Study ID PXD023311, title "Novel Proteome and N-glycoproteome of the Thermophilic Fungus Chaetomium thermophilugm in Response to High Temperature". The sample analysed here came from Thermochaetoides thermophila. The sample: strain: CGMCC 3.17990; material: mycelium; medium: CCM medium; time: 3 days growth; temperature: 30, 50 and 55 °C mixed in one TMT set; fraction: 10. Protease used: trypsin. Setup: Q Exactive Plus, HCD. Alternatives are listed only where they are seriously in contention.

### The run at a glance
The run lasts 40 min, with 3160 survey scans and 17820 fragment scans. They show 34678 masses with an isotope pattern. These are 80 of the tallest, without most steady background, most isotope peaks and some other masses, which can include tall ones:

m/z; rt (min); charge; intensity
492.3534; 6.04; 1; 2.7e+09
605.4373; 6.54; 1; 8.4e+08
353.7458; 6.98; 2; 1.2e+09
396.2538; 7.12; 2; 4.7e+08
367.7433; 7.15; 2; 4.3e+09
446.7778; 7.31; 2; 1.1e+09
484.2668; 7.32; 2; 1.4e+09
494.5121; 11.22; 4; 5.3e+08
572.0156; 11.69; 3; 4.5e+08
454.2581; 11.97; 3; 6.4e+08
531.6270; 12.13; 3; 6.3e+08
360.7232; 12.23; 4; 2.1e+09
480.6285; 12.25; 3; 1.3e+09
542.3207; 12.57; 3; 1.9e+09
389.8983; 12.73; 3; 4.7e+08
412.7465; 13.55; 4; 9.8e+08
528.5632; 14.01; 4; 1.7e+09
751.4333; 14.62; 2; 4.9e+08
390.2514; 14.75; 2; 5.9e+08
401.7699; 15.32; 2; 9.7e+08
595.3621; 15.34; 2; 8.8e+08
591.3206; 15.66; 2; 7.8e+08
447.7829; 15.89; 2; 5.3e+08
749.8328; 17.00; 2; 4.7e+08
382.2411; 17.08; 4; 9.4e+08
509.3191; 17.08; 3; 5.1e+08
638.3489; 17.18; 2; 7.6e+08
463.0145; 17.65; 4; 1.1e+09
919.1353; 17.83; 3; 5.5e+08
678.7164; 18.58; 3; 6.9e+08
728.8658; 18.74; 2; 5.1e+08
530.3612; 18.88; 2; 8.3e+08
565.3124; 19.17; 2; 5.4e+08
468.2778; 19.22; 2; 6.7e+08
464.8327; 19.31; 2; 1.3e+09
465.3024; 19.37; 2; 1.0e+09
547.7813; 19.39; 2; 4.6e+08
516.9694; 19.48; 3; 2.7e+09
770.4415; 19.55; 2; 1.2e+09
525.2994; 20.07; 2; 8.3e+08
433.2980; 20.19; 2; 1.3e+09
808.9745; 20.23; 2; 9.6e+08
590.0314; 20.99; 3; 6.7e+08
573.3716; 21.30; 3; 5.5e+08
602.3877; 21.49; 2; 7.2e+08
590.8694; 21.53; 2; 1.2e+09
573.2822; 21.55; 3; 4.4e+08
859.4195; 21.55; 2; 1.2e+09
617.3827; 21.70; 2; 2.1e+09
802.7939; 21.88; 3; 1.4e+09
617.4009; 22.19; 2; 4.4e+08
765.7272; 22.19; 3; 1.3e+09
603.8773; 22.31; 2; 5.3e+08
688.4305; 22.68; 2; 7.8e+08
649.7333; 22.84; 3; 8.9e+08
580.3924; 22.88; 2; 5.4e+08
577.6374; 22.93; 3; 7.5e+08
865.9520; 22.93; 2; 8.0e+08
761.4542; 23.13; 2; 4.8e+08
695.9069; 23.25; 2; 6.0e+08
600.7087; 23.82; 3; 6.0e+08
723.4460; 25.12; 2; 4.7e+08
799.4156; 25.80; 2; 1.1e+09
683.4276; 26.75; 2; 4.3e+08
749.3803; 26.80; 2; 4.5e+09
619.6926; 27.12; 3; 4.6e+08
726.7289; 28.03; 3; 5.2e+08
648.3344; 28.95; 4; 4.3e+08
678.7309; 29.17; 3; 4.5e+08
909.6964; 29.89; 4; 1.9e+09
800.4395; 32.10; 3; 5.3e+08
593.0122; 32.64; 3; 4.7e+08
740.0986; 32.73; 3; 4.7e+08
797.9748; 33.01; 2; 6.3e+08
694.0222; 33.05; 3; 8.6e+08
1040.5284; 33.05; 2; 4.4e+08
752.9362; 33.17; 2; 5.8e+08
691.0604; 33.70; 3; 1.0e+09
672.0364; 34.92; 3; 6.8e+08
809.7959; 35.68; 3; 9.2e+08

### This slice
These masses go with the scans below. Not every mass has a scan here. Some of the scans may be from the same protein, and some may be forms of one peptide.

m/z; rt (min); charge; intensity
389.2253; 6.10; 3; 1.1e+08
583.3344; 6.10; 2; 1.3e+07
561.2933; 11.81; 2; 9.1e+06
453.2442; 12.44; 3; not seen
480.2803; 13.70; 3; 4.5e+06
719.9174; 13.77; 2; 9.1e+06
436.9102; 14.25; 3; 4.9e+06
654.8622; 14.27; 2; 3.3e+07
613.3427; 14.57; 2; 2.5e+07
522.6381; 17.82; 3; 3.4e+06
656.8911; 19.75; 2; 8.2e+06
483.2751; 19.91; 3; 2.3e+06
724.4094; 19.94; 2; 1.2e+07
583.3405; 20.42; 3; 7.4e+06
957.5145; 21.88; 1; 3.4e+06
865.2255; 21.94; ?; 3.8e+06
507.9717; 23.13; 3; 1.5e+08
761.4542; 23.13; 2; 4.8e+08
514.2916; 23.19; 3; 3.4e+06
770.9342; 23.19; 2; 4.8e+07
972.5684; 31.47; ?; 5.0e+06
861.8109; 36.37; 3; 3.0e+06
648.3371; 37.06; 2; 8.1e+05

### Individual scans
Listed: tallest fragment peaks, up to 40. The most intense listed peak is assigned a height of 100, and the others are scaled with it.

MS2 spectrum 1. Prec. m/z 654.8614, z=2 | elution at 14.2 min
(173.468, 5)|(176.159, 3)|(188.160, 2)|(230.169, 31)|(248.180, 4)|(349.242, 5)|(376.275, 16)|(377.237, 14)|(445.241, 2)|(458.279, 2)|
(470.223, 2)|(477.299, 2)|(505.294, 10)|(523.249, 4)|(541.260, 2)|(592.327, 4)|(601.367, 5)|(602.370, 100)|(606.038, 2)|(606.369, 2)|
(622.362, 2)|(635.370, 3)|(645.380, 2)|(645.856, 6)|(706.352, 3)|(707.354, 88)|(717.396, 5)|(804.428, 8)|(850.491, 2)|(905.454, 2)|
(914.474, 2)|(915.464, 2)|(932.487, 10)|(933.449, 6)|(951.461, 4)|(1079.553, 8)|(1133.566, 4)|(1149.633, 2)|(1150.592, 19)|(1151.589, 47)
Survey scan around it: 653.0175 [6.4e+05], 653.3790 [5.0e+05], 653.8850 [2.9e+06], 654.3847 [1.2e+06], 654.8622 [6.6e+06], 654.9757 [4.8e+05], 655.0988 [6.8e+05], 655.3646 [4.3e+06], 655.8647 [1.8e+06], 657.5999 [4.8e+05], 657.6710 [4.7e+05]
ID: [TMT6plex]-FQSDPEK[TMT6plex]
Probability correct: 0.99
Lower-ranked matches: none found
Source protein: Chorismate mutase (CTHT_0034520, G0S6D4, Chaetomium thermophilum)
Annotation:
376.275  y1+
602.370  y3+
717.396  y4+
804.428  y5+
932.487  y6+
377.237  b1+
505.294  b2+
592.327  b3+
707.354  b4+
933.449  b6+
914.474  y6-H2O+
915.464  y6-NH3+
349.242  a1+
477.299  a2+
905.454  a6+
645.856  prec-H2O++
230.169  tag ion

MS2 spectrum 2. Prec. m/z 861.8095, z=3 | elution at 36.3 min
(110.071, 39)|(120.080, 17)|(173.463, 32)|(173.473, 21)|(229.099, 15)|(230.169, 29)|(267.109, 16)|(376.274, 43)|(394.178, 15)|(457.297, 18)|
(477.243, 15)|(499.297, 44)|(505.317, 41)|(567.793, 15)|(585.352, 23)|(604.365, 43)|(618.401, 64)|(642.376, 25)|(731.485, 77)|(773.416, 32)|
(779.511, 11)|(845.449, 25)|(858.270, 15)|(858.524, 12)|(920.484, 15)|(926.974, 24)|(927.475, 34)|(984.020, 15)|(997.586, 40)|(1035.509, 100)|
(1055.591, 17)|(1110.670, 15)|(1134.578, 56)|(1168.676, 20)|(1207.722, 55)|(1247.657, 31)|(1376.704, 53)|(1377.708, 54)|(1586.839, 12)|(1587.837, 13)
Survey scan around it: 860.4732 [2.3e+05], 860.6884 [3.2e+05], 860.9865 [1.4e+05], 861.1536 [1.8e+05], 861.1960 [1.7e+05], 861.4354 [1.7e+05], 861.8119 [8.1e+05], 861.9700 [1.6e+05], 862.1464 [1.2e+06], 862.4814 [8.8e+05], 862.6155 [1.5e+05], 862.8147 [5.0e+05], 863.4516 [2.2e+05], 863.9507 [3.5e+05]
ID: [TMT6plex]-NIQGMFDVLEPLHELLEK[TMT6plex]
Probability correct: 0.99
Lower-ranked matches: none found
Source protein: Serine/threonine-protein kinase TOR (CTHT_0046380, G0S9M0, Chaetomium thermophilum)
Annotation:
376.274  y1+
505.317  y2+
618.401  y3+
731.485  y4+
997.586  y6+
499.297  y6++
1110.670  y7+
1207.722  y8+
604.365  y8++
457.297  b2+
585.352  b3+
642.376  b4+
773.416  b5+
920.484  b6+
1035.509  b7+
1134.578  b8+
1247.657  b9+
1376.704  b10+
1586.839  b12+
926.974  b14++
267.109  internal-HE
477.243  internal-EPLH
110.071  H immonium
120.080  F immonium
230.169  tag ion
927.475  b14++ 13C
1377.708  b10+ 13C
1587.837  b12+ 13C

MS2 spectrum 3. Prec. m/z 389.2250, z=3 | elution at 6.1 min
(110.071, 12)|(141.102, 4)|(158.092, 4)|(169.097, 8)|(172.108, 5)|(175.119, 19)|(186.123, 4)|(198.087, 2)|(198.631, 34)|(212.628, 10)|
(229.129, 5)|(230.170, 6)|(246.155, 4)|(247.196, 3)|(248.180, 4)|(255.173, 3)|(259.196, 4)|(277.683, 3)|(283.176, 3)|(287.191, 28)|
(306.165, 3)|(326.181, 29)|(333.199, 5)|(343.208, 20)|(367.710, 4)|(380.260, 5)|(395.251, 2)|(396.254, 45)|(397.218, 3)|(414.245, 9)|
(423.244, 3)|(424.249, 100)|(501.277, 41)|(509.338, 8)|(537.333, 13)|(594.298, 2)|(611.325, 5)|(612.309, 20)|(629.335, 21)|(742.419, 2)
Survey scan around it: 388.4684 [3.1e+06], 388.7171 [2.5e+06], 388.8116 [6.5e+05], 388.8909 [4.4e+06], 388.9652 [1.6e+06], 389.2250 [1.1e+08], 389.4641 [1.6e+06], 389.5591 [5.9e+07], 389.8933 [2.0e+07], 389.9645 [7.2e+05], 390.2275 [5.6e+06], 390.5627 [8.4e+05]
ID: [TMT6plex]-GHIQSAPAR
Probability correct: 0.99
Lower-ranked matches: none found
Source protein: Cytochrome c oxidase polypeptide V (CTHT_0001220, G0RZ05, Chaetomium thermophilum)
Annotation:
175.119  y1+
246.155  y2+
343.208  y3+
172.108  y3++
414.245  y4+
501.277  y5+
629.335  y6+
742.419  y7+
287.191  b1+
424.249  b2+
212.628  b2++
537.333  b3+
333.199  b4++
158.092  y1-NH3+
229.129  y2-NH3+
326.181  y3-NH3+
397.218  y4-NH3+
611.325  y6-H2O+
612.309  y6-NH3+
306.165  y6-H2O++
367.710  b5-H2O++
259.196  a1+
396.254  a2+
509.338  a3+
141.102  internal-AP-CO
169.097  internal-AP
110.071  H immonium
230.170  tag ion

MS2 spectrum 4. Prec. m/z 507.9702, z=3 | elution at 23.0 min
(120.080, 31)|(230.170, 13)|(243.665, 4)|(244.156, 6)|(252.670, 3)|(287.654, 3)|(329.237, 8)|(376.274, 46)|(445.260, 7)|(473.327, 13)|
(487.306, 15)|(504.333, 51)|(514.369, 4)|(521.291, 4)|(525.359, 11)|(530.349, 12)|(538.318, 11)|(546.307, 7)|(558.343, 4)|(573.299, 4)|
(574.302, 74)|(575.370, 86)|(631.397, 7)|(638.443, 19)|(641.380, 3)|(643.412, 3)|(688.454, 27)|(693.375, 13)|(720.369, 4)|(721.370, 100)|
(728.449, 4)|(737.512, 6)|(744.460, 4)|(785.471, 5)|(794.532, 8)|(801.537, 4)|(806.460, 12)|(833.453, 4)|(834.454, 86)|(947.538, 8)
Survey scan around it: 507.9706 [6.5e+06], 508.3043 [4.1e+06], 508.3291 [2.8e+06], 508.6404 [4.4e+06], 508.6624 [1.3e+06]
ID: [TMT6plex]-TNEFLIAQK[TMT6plex]
Probability correct: 0.99
Lower-ranked matches: none found
Source protein: Cytochrome c oxidase polypeptide V (CTHT_0001220, G0RZ05, Chaetomium thermophilum)
Annotation:
376.274  y1+
504.333  y2+
252.670  y2++
575.370  y3+
688.454  y4+
801.537  y5+
445.260  b2+
574.302  b3+
721.370  b4+
834.454  b5+
947.538  b6+
487.306  y2-NH3+
244.156  y2-NH3++
558.343  y3-NH3+
546.307  a3+
693.375  a4+
806.460  a5+
120.080  F immonium
230.170  tag ion

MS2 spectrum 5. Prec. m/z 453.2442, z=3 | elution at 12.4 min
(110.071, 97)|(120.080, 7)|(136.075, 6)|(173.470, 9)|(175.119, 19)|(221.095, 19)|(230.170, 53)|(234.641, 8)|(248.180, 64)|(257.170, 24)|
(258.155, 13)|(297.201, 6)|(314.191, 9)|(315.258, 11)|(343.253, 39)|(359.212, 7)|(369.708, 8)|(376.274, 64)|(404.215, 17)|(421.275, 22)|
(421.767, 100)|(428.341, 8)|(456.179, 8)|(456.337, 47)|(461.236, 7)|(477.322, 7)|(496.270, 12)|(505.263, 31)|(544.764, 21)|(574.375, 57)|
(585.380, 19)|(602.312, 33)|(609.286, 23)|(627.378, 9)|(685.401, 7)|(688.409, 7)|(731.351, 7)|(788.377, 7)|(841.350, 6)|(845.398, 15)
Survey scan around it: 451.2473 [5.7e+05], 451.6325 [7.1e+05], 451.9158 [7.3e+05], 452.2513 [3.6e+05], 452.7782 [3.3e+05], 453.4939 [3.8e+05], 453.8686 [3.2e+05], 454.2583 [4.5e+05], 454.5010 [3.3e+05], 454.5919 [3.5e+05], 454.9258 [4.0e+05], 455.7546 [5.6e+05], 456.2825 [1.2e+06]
ID: [TMT6plex]-AWN[Deamidated]EGGHK[TMT6plex]
Probability correct: 0.95
Lower-ranked matches: none found
Source protein: MYND-type domain-containing protein (CTHT_0062990, G0SE98, Chaetomium thermophilum)
Annotation:
376.274  y1+
257.170  y2++
627.378  y4+
314.191  y4++
602.312  b3+
731.351  b4+
788.377  b5+
845.398  b6+
369.708  y5-H2O++
110.071  H immonium
230.170  tag ion

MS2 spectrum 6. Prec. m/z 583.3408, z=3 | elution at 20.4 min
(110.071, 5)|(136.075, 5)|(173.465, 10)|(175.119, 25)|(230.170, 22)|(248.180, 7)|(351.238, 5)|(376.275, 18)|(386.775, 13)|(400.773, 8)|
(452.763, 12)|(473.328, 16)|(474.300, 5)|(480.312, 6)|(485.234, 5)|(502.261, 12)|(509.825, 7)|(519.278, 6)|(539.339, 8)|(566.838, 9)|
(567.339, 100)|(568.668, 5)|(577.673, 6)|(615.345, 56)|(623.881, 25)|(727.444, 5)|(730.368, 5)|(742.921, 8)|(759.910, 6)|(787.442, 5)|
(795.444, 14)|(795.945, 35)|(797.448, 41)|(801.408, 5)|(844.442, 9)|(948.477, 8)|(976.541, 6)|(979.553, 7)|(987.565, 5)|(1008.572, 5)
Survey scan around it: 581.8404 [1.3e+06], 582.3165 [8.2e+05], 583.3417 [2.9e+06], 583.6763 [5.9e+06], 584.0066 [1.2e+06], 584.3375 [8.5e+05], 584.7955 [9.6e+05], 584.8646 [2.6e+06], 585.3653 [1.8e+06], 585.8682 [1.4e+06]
ID: [TMT6plex]-K[TMT6plex]GGVFADLPTER
Probability correct: 0.99
Lower-ranked matches: none found
Source protein: Rhomboid family membrane protein (CTHT_0066470, G0SGI7, Chaetomium thermophilum)
Annotation:
175.119  y1+
502.261  y4+
615.345  y5+
730.368  y6+
801.408  y7+
948.477  y8+
351.238  b3++
400.773  b4++
509.825  b6++
567.339  b7++
623.881  b8++
485.234  y4-NH3+
230.170  tag ion

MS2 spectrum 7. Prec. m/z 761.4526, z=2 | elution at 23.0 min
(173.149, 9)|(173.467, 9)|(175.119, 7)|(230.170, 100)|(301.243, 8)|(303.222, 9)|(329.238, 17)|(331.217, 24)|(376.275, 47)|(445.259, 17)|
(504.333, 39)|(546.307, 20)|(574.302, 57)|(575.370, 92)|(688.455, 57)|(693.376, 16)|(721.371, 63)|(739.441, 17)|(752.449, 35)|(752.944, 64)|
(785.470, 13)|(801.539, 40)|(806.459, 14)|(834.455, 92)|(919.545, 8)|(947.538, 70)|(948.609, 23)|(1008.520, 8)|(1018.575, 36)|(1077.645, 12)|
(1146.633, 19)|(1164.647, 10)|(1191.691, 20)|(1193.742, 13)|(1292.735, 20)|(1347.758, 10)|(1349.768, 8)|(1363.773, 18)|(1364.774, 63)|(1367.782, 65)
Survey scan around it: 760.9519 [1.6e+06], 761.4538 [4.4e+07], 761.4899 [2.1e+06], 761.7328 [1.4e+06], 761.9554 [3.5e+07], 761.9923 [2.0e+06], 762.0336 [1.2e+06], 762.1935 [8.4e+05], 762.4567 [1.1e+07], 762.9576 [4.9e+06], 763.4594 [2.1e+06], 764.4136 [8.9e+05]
The same neutral mass as scan 4, in a different charge state and at about the same time. Shared peaks include scan 4's b4+, b5+, b6+, y1+, y2+, y3+, y4+ and y5+.
ID: [TMT6plex]-TNEFLIAQK[TMT6plex]
Probability correct: 0.99
Lower-ranked matches: none found
Source protein: Cytochrome c oxidase polypeptide V (CTHT_0001220, G0RZ05, Chaetomium thermophilum)
Annotation:
376.275  y1+
504.333  y2+
575.370  y3+
688.455  y4+
801.539  y5+
948.609  y6+
1077.645  y7+
1191.691  y8+
331.217  b1+
445.259  b2+
574.302  b3+
721.371  b4+
834.455  b5+
947.538  b6+
1018.575  b7+
1146.633  b8+
303.222  a1+
546.307  a3+
693.376  a4+
806.459  a5+
919.545  a6+
752.449  prec-H2O++
752.944  prec-NH3++
230.170  tag ion

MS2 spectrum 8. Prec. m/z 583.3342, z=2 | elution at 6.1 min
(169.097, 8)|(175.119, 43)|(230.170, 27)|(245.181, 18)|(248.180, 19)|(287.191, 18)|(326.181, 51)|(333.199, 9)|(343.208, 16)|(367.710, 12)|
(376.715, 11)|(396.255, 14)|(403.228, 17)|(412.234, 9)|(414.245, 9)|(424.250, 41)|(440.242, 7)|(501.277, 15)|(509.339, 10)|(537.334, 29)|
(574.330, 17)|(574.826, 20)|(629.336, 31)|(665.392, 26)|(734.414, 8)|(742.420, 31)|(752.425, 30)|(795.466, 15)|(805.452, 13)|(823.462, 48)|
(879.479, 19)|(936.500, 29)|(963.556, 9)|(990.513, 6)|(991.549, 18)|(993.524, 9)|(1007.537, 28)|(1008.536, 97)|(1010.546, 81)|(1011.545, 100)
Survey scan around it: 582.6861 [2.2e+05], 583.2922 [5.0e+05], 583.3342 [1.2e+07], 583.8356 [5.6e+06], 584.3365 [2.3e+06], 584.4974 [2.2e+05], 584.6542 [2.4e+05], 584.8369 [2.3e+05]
Same neutral mass as scan 3, in a different charge state and at about the same time. Shared peaks include scan 3's b3+, b4++, y1+, y3+, y4+, y5+, y6+ and y7+.
ID: [TMT6plex]-GHIQSAPAR
Probability correct: 0.99
Lower-ranked matches: none found
Source protein: Cytochrome c oxidase polypeptide V (CTHT_0001220, G0RZ05, Chaetomium thermophilum)
Annotation:
175.119  y1+
343.208  y3+
414.245  y4+
501.277  y5+
629.336  y6+
742.420  y7+
879.479  y8+
440.242  y8++
287.191  b1+
424.250  b2+
537.334  b3+
665.392  b4+
333.199  b4++
752.425  b5+
376.715  b5++
823.462  b6+
412.234  b6++
991.549  b8+
326.181  y3-NH3+
734.414  b5-H2O+
367.710  b5-H2O++
805.452  b6-H2O+
403.228  b6-H2O++
396.255  a2+
509.339  a3+
795.466  a6+
963.556  a8+
574.330  prec-H2O++
574.826  prec-NH3++
169.097  internal-AP
230.170  tag ion

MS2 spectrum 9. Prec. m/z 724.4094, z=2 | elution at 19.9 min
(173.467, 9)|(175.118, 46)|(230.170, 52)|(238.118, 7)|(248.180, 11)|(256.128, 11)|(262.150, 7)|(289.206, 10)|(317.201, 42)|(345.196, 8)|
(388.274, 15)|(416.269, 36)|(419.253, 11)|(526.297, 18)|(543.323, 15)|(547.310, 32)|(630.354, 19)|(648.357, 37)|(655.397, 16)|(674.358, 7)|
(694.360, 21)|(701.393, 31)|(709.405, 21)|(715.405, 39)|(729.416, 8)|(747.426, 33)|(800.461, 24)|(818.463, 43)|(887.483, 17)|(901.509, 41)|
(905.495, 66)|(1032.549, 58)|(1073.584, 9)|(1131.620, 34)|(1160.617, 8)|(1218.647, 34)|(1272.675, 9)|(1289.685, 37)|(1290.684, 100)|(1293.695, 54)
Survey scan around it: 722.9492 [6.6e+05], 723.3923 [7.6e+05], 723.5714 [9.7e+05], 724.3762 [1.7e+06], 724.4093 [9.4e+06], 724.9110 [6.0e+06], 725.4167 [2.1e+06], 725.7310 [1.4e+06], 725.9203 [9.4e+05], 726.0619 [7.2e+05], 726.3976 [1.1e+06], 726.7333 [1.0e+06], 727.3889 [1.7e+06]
ID: [TMT6plex]-SVMTVASPASLR
Probability correct: 0.99
Lower-ranked matches: none found
Source protein: Putative cytoplasm protein (CTHT_0061410, G0SFB0, Chaetomium thermophilum)
Annotation:
175.118  y1+
543.323  y5+
630.354  y6+
701.393  y7+
800.461  y8+
901.509  y9+
1032.549  y10+
1131.620  y11+
317.201  b1+
416.269  b2+
547.310  b3+
648.357  b4+
747.426  b5+
818.463  b6+
905.495  b7+
1073.584  b9+
1160.617  b10+
526.297  y5-NH3+
729.416  b5-H2O+
887.483  b7-H2O+
289.206  a1+
388.274  a2+
715.405  prec-H2O++
238.118  internal-ASP-H2O
256.128  internal-ASP
230.170  tag ion

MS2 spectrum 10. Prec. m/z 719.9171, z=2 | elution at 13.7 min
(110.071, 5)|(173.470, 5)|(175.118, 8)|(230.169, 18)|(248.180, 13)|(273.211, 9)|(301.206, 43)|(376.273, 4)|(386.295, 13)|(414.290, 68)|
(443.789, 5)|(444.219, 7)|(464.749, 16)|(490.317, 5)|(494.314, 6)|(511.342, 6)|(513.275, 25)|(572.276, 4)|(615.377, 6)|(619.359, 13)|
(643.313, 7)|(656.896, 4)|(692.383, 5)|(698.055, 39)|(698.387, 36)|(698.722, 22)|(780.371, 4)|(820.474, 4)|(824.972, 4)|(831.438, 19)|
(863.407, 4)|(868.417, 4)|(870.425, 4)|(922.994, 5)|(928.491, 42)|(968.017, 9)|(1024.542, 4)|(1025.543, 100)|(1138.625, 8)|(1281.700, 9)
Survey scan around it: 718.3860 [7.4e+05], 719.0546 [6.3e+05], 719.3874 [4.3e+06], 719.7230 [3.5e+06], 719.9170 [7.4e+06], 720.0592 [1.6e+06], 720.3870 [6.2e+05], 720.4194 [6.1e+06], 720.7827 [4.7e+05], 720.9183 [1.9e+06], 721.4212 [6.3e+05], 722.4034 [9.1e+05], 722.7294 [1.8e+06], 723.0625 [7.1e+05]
ID: [TMT6plex]-ALPPPDENK[TMT6plex]
Probability correct: 0.99
Lower-ranked matches: none found
Source protein: Cytochrome c oxidase polypeptide V (CTHT_0001220, G0RZ05, Chaetomium thermophilum)
Annotation:
376.273  y1+
490.317  y2+
619.359  y3+
831.438  y5+
928.491  y6+
464.749  y6++
1025.543  y7+
513.275  y7++
1138.625  y8+
301.206  b1+
414.290  b2+
511.342  b3+
820.474  b6+
273.211  a1+
386.295  a2+
230.169  tag ion

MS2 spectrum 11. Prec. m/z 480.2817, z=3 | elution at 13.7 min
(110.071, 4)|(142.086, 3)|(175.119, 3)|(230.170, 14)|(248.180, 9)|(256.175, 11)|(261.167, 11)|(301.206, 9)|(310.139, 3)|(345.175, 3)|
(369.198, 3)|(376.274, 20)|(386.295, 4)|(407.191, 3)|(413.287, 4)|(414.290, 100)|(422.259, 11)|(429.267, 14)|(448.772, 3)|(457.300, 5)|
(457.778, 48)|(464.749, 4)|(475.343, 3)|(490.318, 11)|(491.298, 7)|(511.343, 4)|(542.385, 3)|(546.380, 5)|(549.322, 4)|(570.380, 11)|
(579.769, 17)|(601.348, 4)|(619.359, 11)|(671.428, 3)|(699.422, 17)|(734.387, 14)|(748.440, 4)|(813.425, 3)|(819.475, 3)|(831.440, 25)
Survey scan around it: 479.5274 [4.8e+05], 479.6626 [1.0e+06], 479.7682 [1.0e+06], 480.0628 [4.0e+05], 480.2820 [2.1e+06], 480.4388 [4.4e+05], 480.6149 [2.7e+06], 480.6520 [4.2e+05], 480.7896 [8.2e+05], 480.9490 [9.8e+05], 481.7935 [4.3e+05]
Same neutral mass as scan 10, in a different charge state and at about the same time. Recurring here: that scan's b1+, b2+, b3+, y1+, y2+, y3+, y5+ and y6++.
ID: [TMT6plex]-ALPPPDENK[TMT6plex]
Probability correct: 0.99
Lower-ranked matches: none found
Source protein: Cytochrome c oxidase polypeptide V (CTHT_0001220, G0RZ05, Chaetomium thermophilum)
Annotation:
376.274  y1+
490.318  y2+
619.359  y3+
734.387  y4+
831.440  y5+
464.749  y6++
301.206  b1+
414.290  b2+
511.343  b3+
601.348  y3-H2O+
813.425  y5-H2O+
386.295  a2+
310.139  internal-PPD
407.191  internal-PPPD
230.170  tag ion

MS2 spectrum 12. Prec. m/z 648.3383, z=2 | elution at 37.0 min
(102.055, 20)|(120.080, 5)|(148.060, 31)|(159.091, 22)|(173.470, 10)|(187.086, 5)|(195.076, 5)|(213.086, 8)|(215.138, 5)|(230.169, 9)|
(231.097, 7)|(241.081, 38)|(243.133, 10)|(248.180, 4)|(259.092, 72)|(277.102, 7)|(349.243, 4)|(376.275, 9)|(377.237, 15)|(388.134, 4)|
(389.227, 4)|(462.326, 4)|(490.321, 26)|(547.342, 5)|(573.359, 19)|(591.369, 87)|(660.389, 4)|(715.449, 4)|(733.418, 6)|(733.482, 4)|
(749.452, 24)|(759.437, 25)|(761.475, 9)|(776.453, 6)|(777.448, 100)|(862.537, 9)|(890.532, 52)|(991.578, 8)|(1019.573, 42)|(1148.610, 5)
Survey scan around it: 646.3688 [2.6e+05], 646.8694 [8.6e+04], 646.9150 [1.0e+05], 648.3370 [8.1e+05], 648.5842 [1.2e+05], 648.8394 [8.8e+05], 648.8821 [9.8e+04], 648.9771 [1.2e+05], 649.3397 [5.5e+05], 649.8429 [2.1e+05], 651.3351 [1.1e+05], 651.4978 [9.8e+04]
ID: [TMT6plex]-FLTWLEEQ[Deamidated]
Probability correct: 0.99
Lower-ranked matches: none found
Source protein: Cytochrome c oxidase subunit 2 (CTHT_m000310, G1DJA1, Chaetomium thermophilum)
Annotation:
148.060  y1+
277.102  y2+
377.237  b1+
490.321  b2+
591.369  b3+
777.448  b4+
890.532  b5+
1019.573  b6+
1148.610  b7+
259.092  y2-H2O+
388.134  y3-H2O+
573.359  b3-H2O+
759.437  b4-H2O+
349.243  a1+
462.326  a2+
749.452  a4+
862.537  a5+
991.578  a6+
215.138  internal-LT
243.133  internal-LE
102.055  E immonium
120.080  F immonium
159.091  W immonium
230.169  tag ion

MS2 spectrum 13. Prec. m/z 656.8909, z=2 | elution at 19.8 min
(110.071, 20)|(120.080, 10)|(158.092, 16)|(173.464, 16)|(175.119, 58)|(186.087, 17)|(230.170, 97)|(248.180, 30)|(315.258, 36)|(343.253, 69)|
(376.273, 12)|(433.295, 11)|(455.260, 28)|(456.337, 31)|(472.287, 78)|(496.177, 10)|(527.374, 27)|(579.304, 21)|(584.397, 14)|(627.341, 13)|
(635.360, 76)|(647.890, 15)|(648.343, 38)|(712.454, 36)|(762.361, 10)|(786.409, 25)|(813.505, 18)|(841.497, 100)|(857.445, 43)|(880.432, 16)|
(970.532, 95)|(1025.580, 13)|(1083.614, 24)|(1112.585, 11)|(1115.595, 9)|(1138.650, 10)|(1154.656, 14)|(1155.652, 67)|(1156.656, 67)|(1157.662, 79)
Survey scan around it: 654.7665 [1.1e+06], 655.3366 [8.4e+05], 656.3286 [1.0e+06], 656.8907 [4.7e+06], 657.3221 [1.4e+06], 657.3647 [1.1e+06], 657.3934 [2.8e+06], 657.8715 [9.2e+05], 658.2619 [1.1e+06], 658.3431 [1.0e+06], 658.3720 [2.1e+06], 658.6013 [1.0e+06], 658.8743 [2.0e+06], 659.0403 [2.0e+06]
ID: [TMT6plex]-ILAGQEPSLR
Probability correct: 0.99
Lower-ranked matches: none found
Source protein: Serine/threonine-protein kinase TOR (CTHT_0046380, G0S9M0, Chaetomium thermophilum)
Annotation:
175.119  y1+
472.287  y4+
786.409  y7+
857.445  y8+
970.532  y9+
343.253  b1+
456.337  b2+
527.374  b3+
584.397  b4+
712.454  b5+
841.497  b6+
1025.580  b8+
158.092  y1-NH3+
455.260  y4-NH3+
315.258  a1+
813.505  a6+
647.890  prec-H2O++
186.087  internal-GQ
230.170  tag ion

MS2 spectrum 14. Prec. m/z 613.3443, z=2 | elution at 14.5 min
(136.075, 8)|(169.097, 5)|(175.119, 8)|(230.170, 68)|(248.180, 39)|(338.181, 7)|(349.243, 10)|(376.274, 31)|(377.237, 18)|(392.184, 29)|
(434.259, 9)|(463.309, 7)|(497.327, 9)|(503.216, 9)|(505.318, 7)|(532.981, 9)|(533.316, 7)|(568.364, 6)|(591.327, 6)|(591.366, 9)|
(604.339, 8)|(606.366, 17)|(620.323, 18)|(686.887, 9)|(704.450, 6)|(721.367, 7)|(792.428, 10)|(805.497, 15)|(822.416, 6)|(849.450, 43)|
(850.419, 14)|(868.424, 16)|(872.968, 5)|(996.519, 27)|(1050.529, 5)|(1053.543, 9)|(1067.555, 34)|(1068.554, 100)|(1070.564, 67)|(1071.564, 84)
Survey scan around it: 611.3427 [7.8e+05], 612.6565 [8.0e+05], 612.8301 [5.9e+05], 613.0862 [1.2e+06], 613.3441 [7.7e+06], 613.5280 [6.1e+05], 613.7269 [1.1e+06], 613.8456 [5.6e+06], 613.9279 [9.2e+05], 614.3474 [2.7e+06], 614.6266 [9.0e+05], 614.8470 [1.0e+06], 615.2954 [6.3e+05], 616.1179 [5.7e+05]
ID: [TMT6plex]-FGGETEK[TMT6plex]
Probability correct: 0.99
Lower-ranked matches: none found
Source protein: 2',3'-cyclic-nucleotide 3'-phosphodiesterase (CTHT_0044820, G0S975, Chaetomium thermophilum)
Annotation:
376.274  y1+
505.318  y2+
606.366  y3+
792.428  y5+
849.450  y6+
377.237  b1+
434.259  b2+
620.323  b4+
721.367  b5+
850.419  b6+
349.243  a1+
822.416  a6+
604.339  prec-H2O++
230.170  tag ion

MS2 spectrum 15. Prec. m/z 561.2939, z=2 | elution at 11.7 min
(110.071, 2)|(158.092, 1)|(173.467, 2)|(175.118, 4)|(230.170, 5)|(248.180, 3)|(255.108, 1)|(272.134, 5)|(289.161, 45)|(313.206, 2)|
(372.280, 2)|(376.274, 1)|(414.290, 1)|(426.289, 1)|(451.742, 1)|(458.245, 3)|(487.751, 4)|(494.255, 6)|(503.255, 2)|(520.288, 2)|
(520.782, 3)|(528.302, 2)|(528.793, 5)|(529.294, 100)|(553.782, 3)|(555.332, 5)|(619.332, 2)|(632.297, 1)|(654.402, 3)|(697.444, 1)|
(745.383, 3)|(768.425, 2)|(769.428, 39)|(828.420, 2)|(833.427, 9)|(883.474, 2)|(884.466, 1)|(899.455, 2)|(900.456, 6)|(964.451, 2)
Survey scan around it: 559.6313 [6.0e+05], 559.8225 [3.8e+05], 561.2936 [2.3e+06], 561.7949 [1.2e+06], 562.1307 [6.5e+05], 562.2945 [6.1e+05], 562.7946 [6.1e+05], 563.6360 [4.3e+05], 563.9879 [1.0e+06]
ID: [TMT6plex]-M[Oxidation]LEVDNR
Probability correct: 0.99
Lower-ranked matches: none found
Source protein: Cytochrome c oxidase subunit 2 (CTHT_m000310, G1DJA1, Chaetomium thermophilum)
Annotation:
175.118  y1+
289.161  y2+
503.255  y4+
632.297  y5+
745.383  y6+
619.332  b3+
833.427  b5+
158.092  y1-NH3+
272.134  y2-NH3+
426.289  b2-CH4SO+
555.332  b3-CH4SO+
654.402  b4-CH4SO+
769.428  b5-CH4SO+
883.474  b6-CH4SO+
529.294  prec-CH4SO++
230.170  tag ion

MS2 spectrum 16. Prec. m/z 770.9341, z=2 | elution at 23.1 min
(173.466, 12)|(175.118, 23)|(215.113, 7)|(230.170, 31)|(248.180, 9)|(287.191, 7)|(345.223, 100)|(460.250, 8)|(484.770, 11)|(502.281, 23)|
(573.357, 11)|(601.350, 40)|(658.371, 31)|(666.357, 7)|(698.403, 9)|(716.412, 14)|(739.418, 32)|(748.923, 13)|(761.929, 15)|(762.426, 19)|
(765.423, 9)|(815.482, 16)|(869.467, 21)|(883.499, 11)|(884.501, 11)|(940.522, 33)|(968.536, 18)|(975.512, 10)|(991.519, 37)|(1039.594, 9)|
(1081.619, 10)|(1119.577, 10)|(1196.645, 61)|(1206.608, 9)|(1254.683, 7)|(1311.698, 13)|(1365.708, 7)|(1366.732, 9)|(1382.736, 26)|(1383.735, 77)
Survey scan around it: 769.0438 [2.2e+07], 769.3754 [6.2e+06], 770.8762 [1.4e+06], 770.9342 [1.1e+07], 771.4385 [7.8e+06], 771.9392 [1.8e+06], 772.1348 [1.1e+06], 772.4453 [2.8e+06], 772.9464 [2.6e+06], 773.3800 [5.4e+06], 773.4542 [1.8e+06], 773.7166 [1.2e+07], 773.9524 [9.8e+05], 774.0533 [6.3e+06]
ID: [TMT6plex]-GGGTVGPNVLDLGR
Probability correct: 0.99
Lower-ranked matches: none found
Source protein: MYND-type domain-containing protein (CTHT_0062990, G0SE98, Chaetomium thermophilum)
Annotation:
175.118  y1+
345.223  y3+
460.250  y4+
883.499  y8+
940.522  y9+
1039.594  y10+
1254.683  y13+
287.191  b1+
502.281  b4+
601.350  b5+
658.371  b6+
869.467  b8+
968.536  b9+
1081.619  b10+
1196.645  b11+
215.113  y2-NH3+
573.357  a5+
761.929  prec-H2O++
762.426  prec-NH3++
230.170  tag ion
884.501  y8+ 13C

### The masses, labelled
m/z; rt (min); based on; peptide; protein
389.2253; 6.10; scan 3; [TMT6plex]-GHIQSAPAR; Cytochrome c oxidase polypeptide V (G0RZ05)
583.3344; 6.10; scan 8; [TMT6plex]-GHIQSAPAR; Cytochrome c oxidase polypeptide V (G0RZ05)
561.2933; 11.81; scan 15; [TMT6plex]-M[Oxidation]LEVDNR; Cytochrome c oxidase subunit 2 (G1DJA1)
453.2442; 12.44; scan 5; [TMT6plex]-AWN[Deamidated]EGGHK[TMT6plex]; MYND-type domain-containing protein (G0SE98)
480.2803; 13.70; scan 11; [TMT6plex]-ALPPPDENK[TMT6plex]; Cytochrome c oxidase polypeptide V (G0RZ05)
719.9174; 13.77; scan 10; [TMT6plex]-ALPPPDENK[TMT6plex]; Cytochrome c oxidase polypeptide V (G0RZ05)
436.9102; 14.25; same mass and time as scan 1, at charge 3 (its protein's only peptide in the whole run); [TMT6plex]-FQSDPEK[TMT6plex]; Chorismate mutase (G0S6D4) (rests on one peptide)
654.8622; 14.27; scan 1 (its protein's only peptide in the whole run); [TMT6plex]-FQSDPEK[TMT6plex]; Chorismate mutase (G0S6D4) (rests on one peptide)
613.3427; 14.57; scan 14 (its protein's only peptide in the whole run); [TMT6plex]-FGGETEK[TMT6plex]; 2',3'-cyclic-nucleotide 3'-phosphodiesterase (G0S975) (rests on one peptide)
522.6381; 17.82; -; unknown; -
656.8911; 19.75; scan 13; [TMT6plex]-ILAGQEPSLR; Serine/threonine-protein kinase TOR (G0S9M0)
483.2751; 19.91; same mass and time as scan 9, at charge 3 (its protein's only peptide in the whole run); [TMT6plex]-SVMTVASPASLR; Putative cytoplasm protein (G0SFB0) (rests on one peptide)
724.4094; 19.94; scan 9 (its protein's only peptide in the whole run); [TMT6plex]-SVMTVASPASLR; Putative cytoplasm protein (G0SFB0) (rests on one peptide)
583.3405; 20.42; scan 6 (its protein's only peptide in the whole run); [TMT6plex]-K[TMT6plex]GGVFADLPTER; Rhomboid family membrane protein (G0SGI7) (rests on one peptide)
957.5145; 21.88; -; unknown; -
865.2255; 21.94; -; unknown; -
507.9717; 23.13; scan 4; [TMT6plex]-TNEFLIAQK[TMT6plex]; Cytochrome c oxidase polypeptide V (G0RZ05)
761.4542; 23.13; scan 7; [TMT6plex]-TNEFLIAQK[TMT6plex]; Cytochrome c oxidase polypeptide V (G0RZ05)
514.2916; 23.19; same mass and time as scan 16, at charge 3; [TMT6plex]-GGGTVGPNVLDLGR; MYND-type domain-containing protein (G0SE98)
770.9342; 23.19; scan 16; [TMT6plex]-GGGTVGPNVLDLGR; MYND-type domain-containing protein (G0SE98)
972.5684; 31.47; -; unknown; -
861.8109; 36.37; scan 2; [TMT6plex]-NIQGMFDVLEPLHELLEK[TMT6plex]; Serine/threonine-protein kinase TOR (G0S9M0)
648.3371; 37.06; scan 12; [TMT6plex]-FLTWLEEQ[Deamidated]; Cytochrome c oxidase subunit 2 (G1DJA1)

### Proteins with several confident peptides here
- Scans 2 and 13: 2 peptides of Serine/threonine-protein kinase TOR (CTHT_0046380, G0S9M0, Chaetomium thermophilum). These scans cover residues 1037-1046 and 1909-1926 of its 2440 residues.
- Scans 3, 4, 7, 8, 10 and 11: 3 peptides of Cytochrome c oxidase polypeptide V (CTHT_0001220, G0RZ05, Chaetomium thermophilum). These scans cover residues 86-94, 133-141 and 157-165 of its 166 residues.
- Scans 5 and 16: 2 peptides of MYND-type domain-containing protein (CTHT_0062990, G0SE98, Chaetomium thermophilum). These scans cover residues 105-118 and 289-296 of its 310 residues.
- Scans 12 and 15: 2 peptides of Cytochrome c oxidase subunit 2 (CTHT_m000310, G1DJA1, Chaetomium thermophilum). These scans cover residues 159-165 and 243-250 of its 250 residues.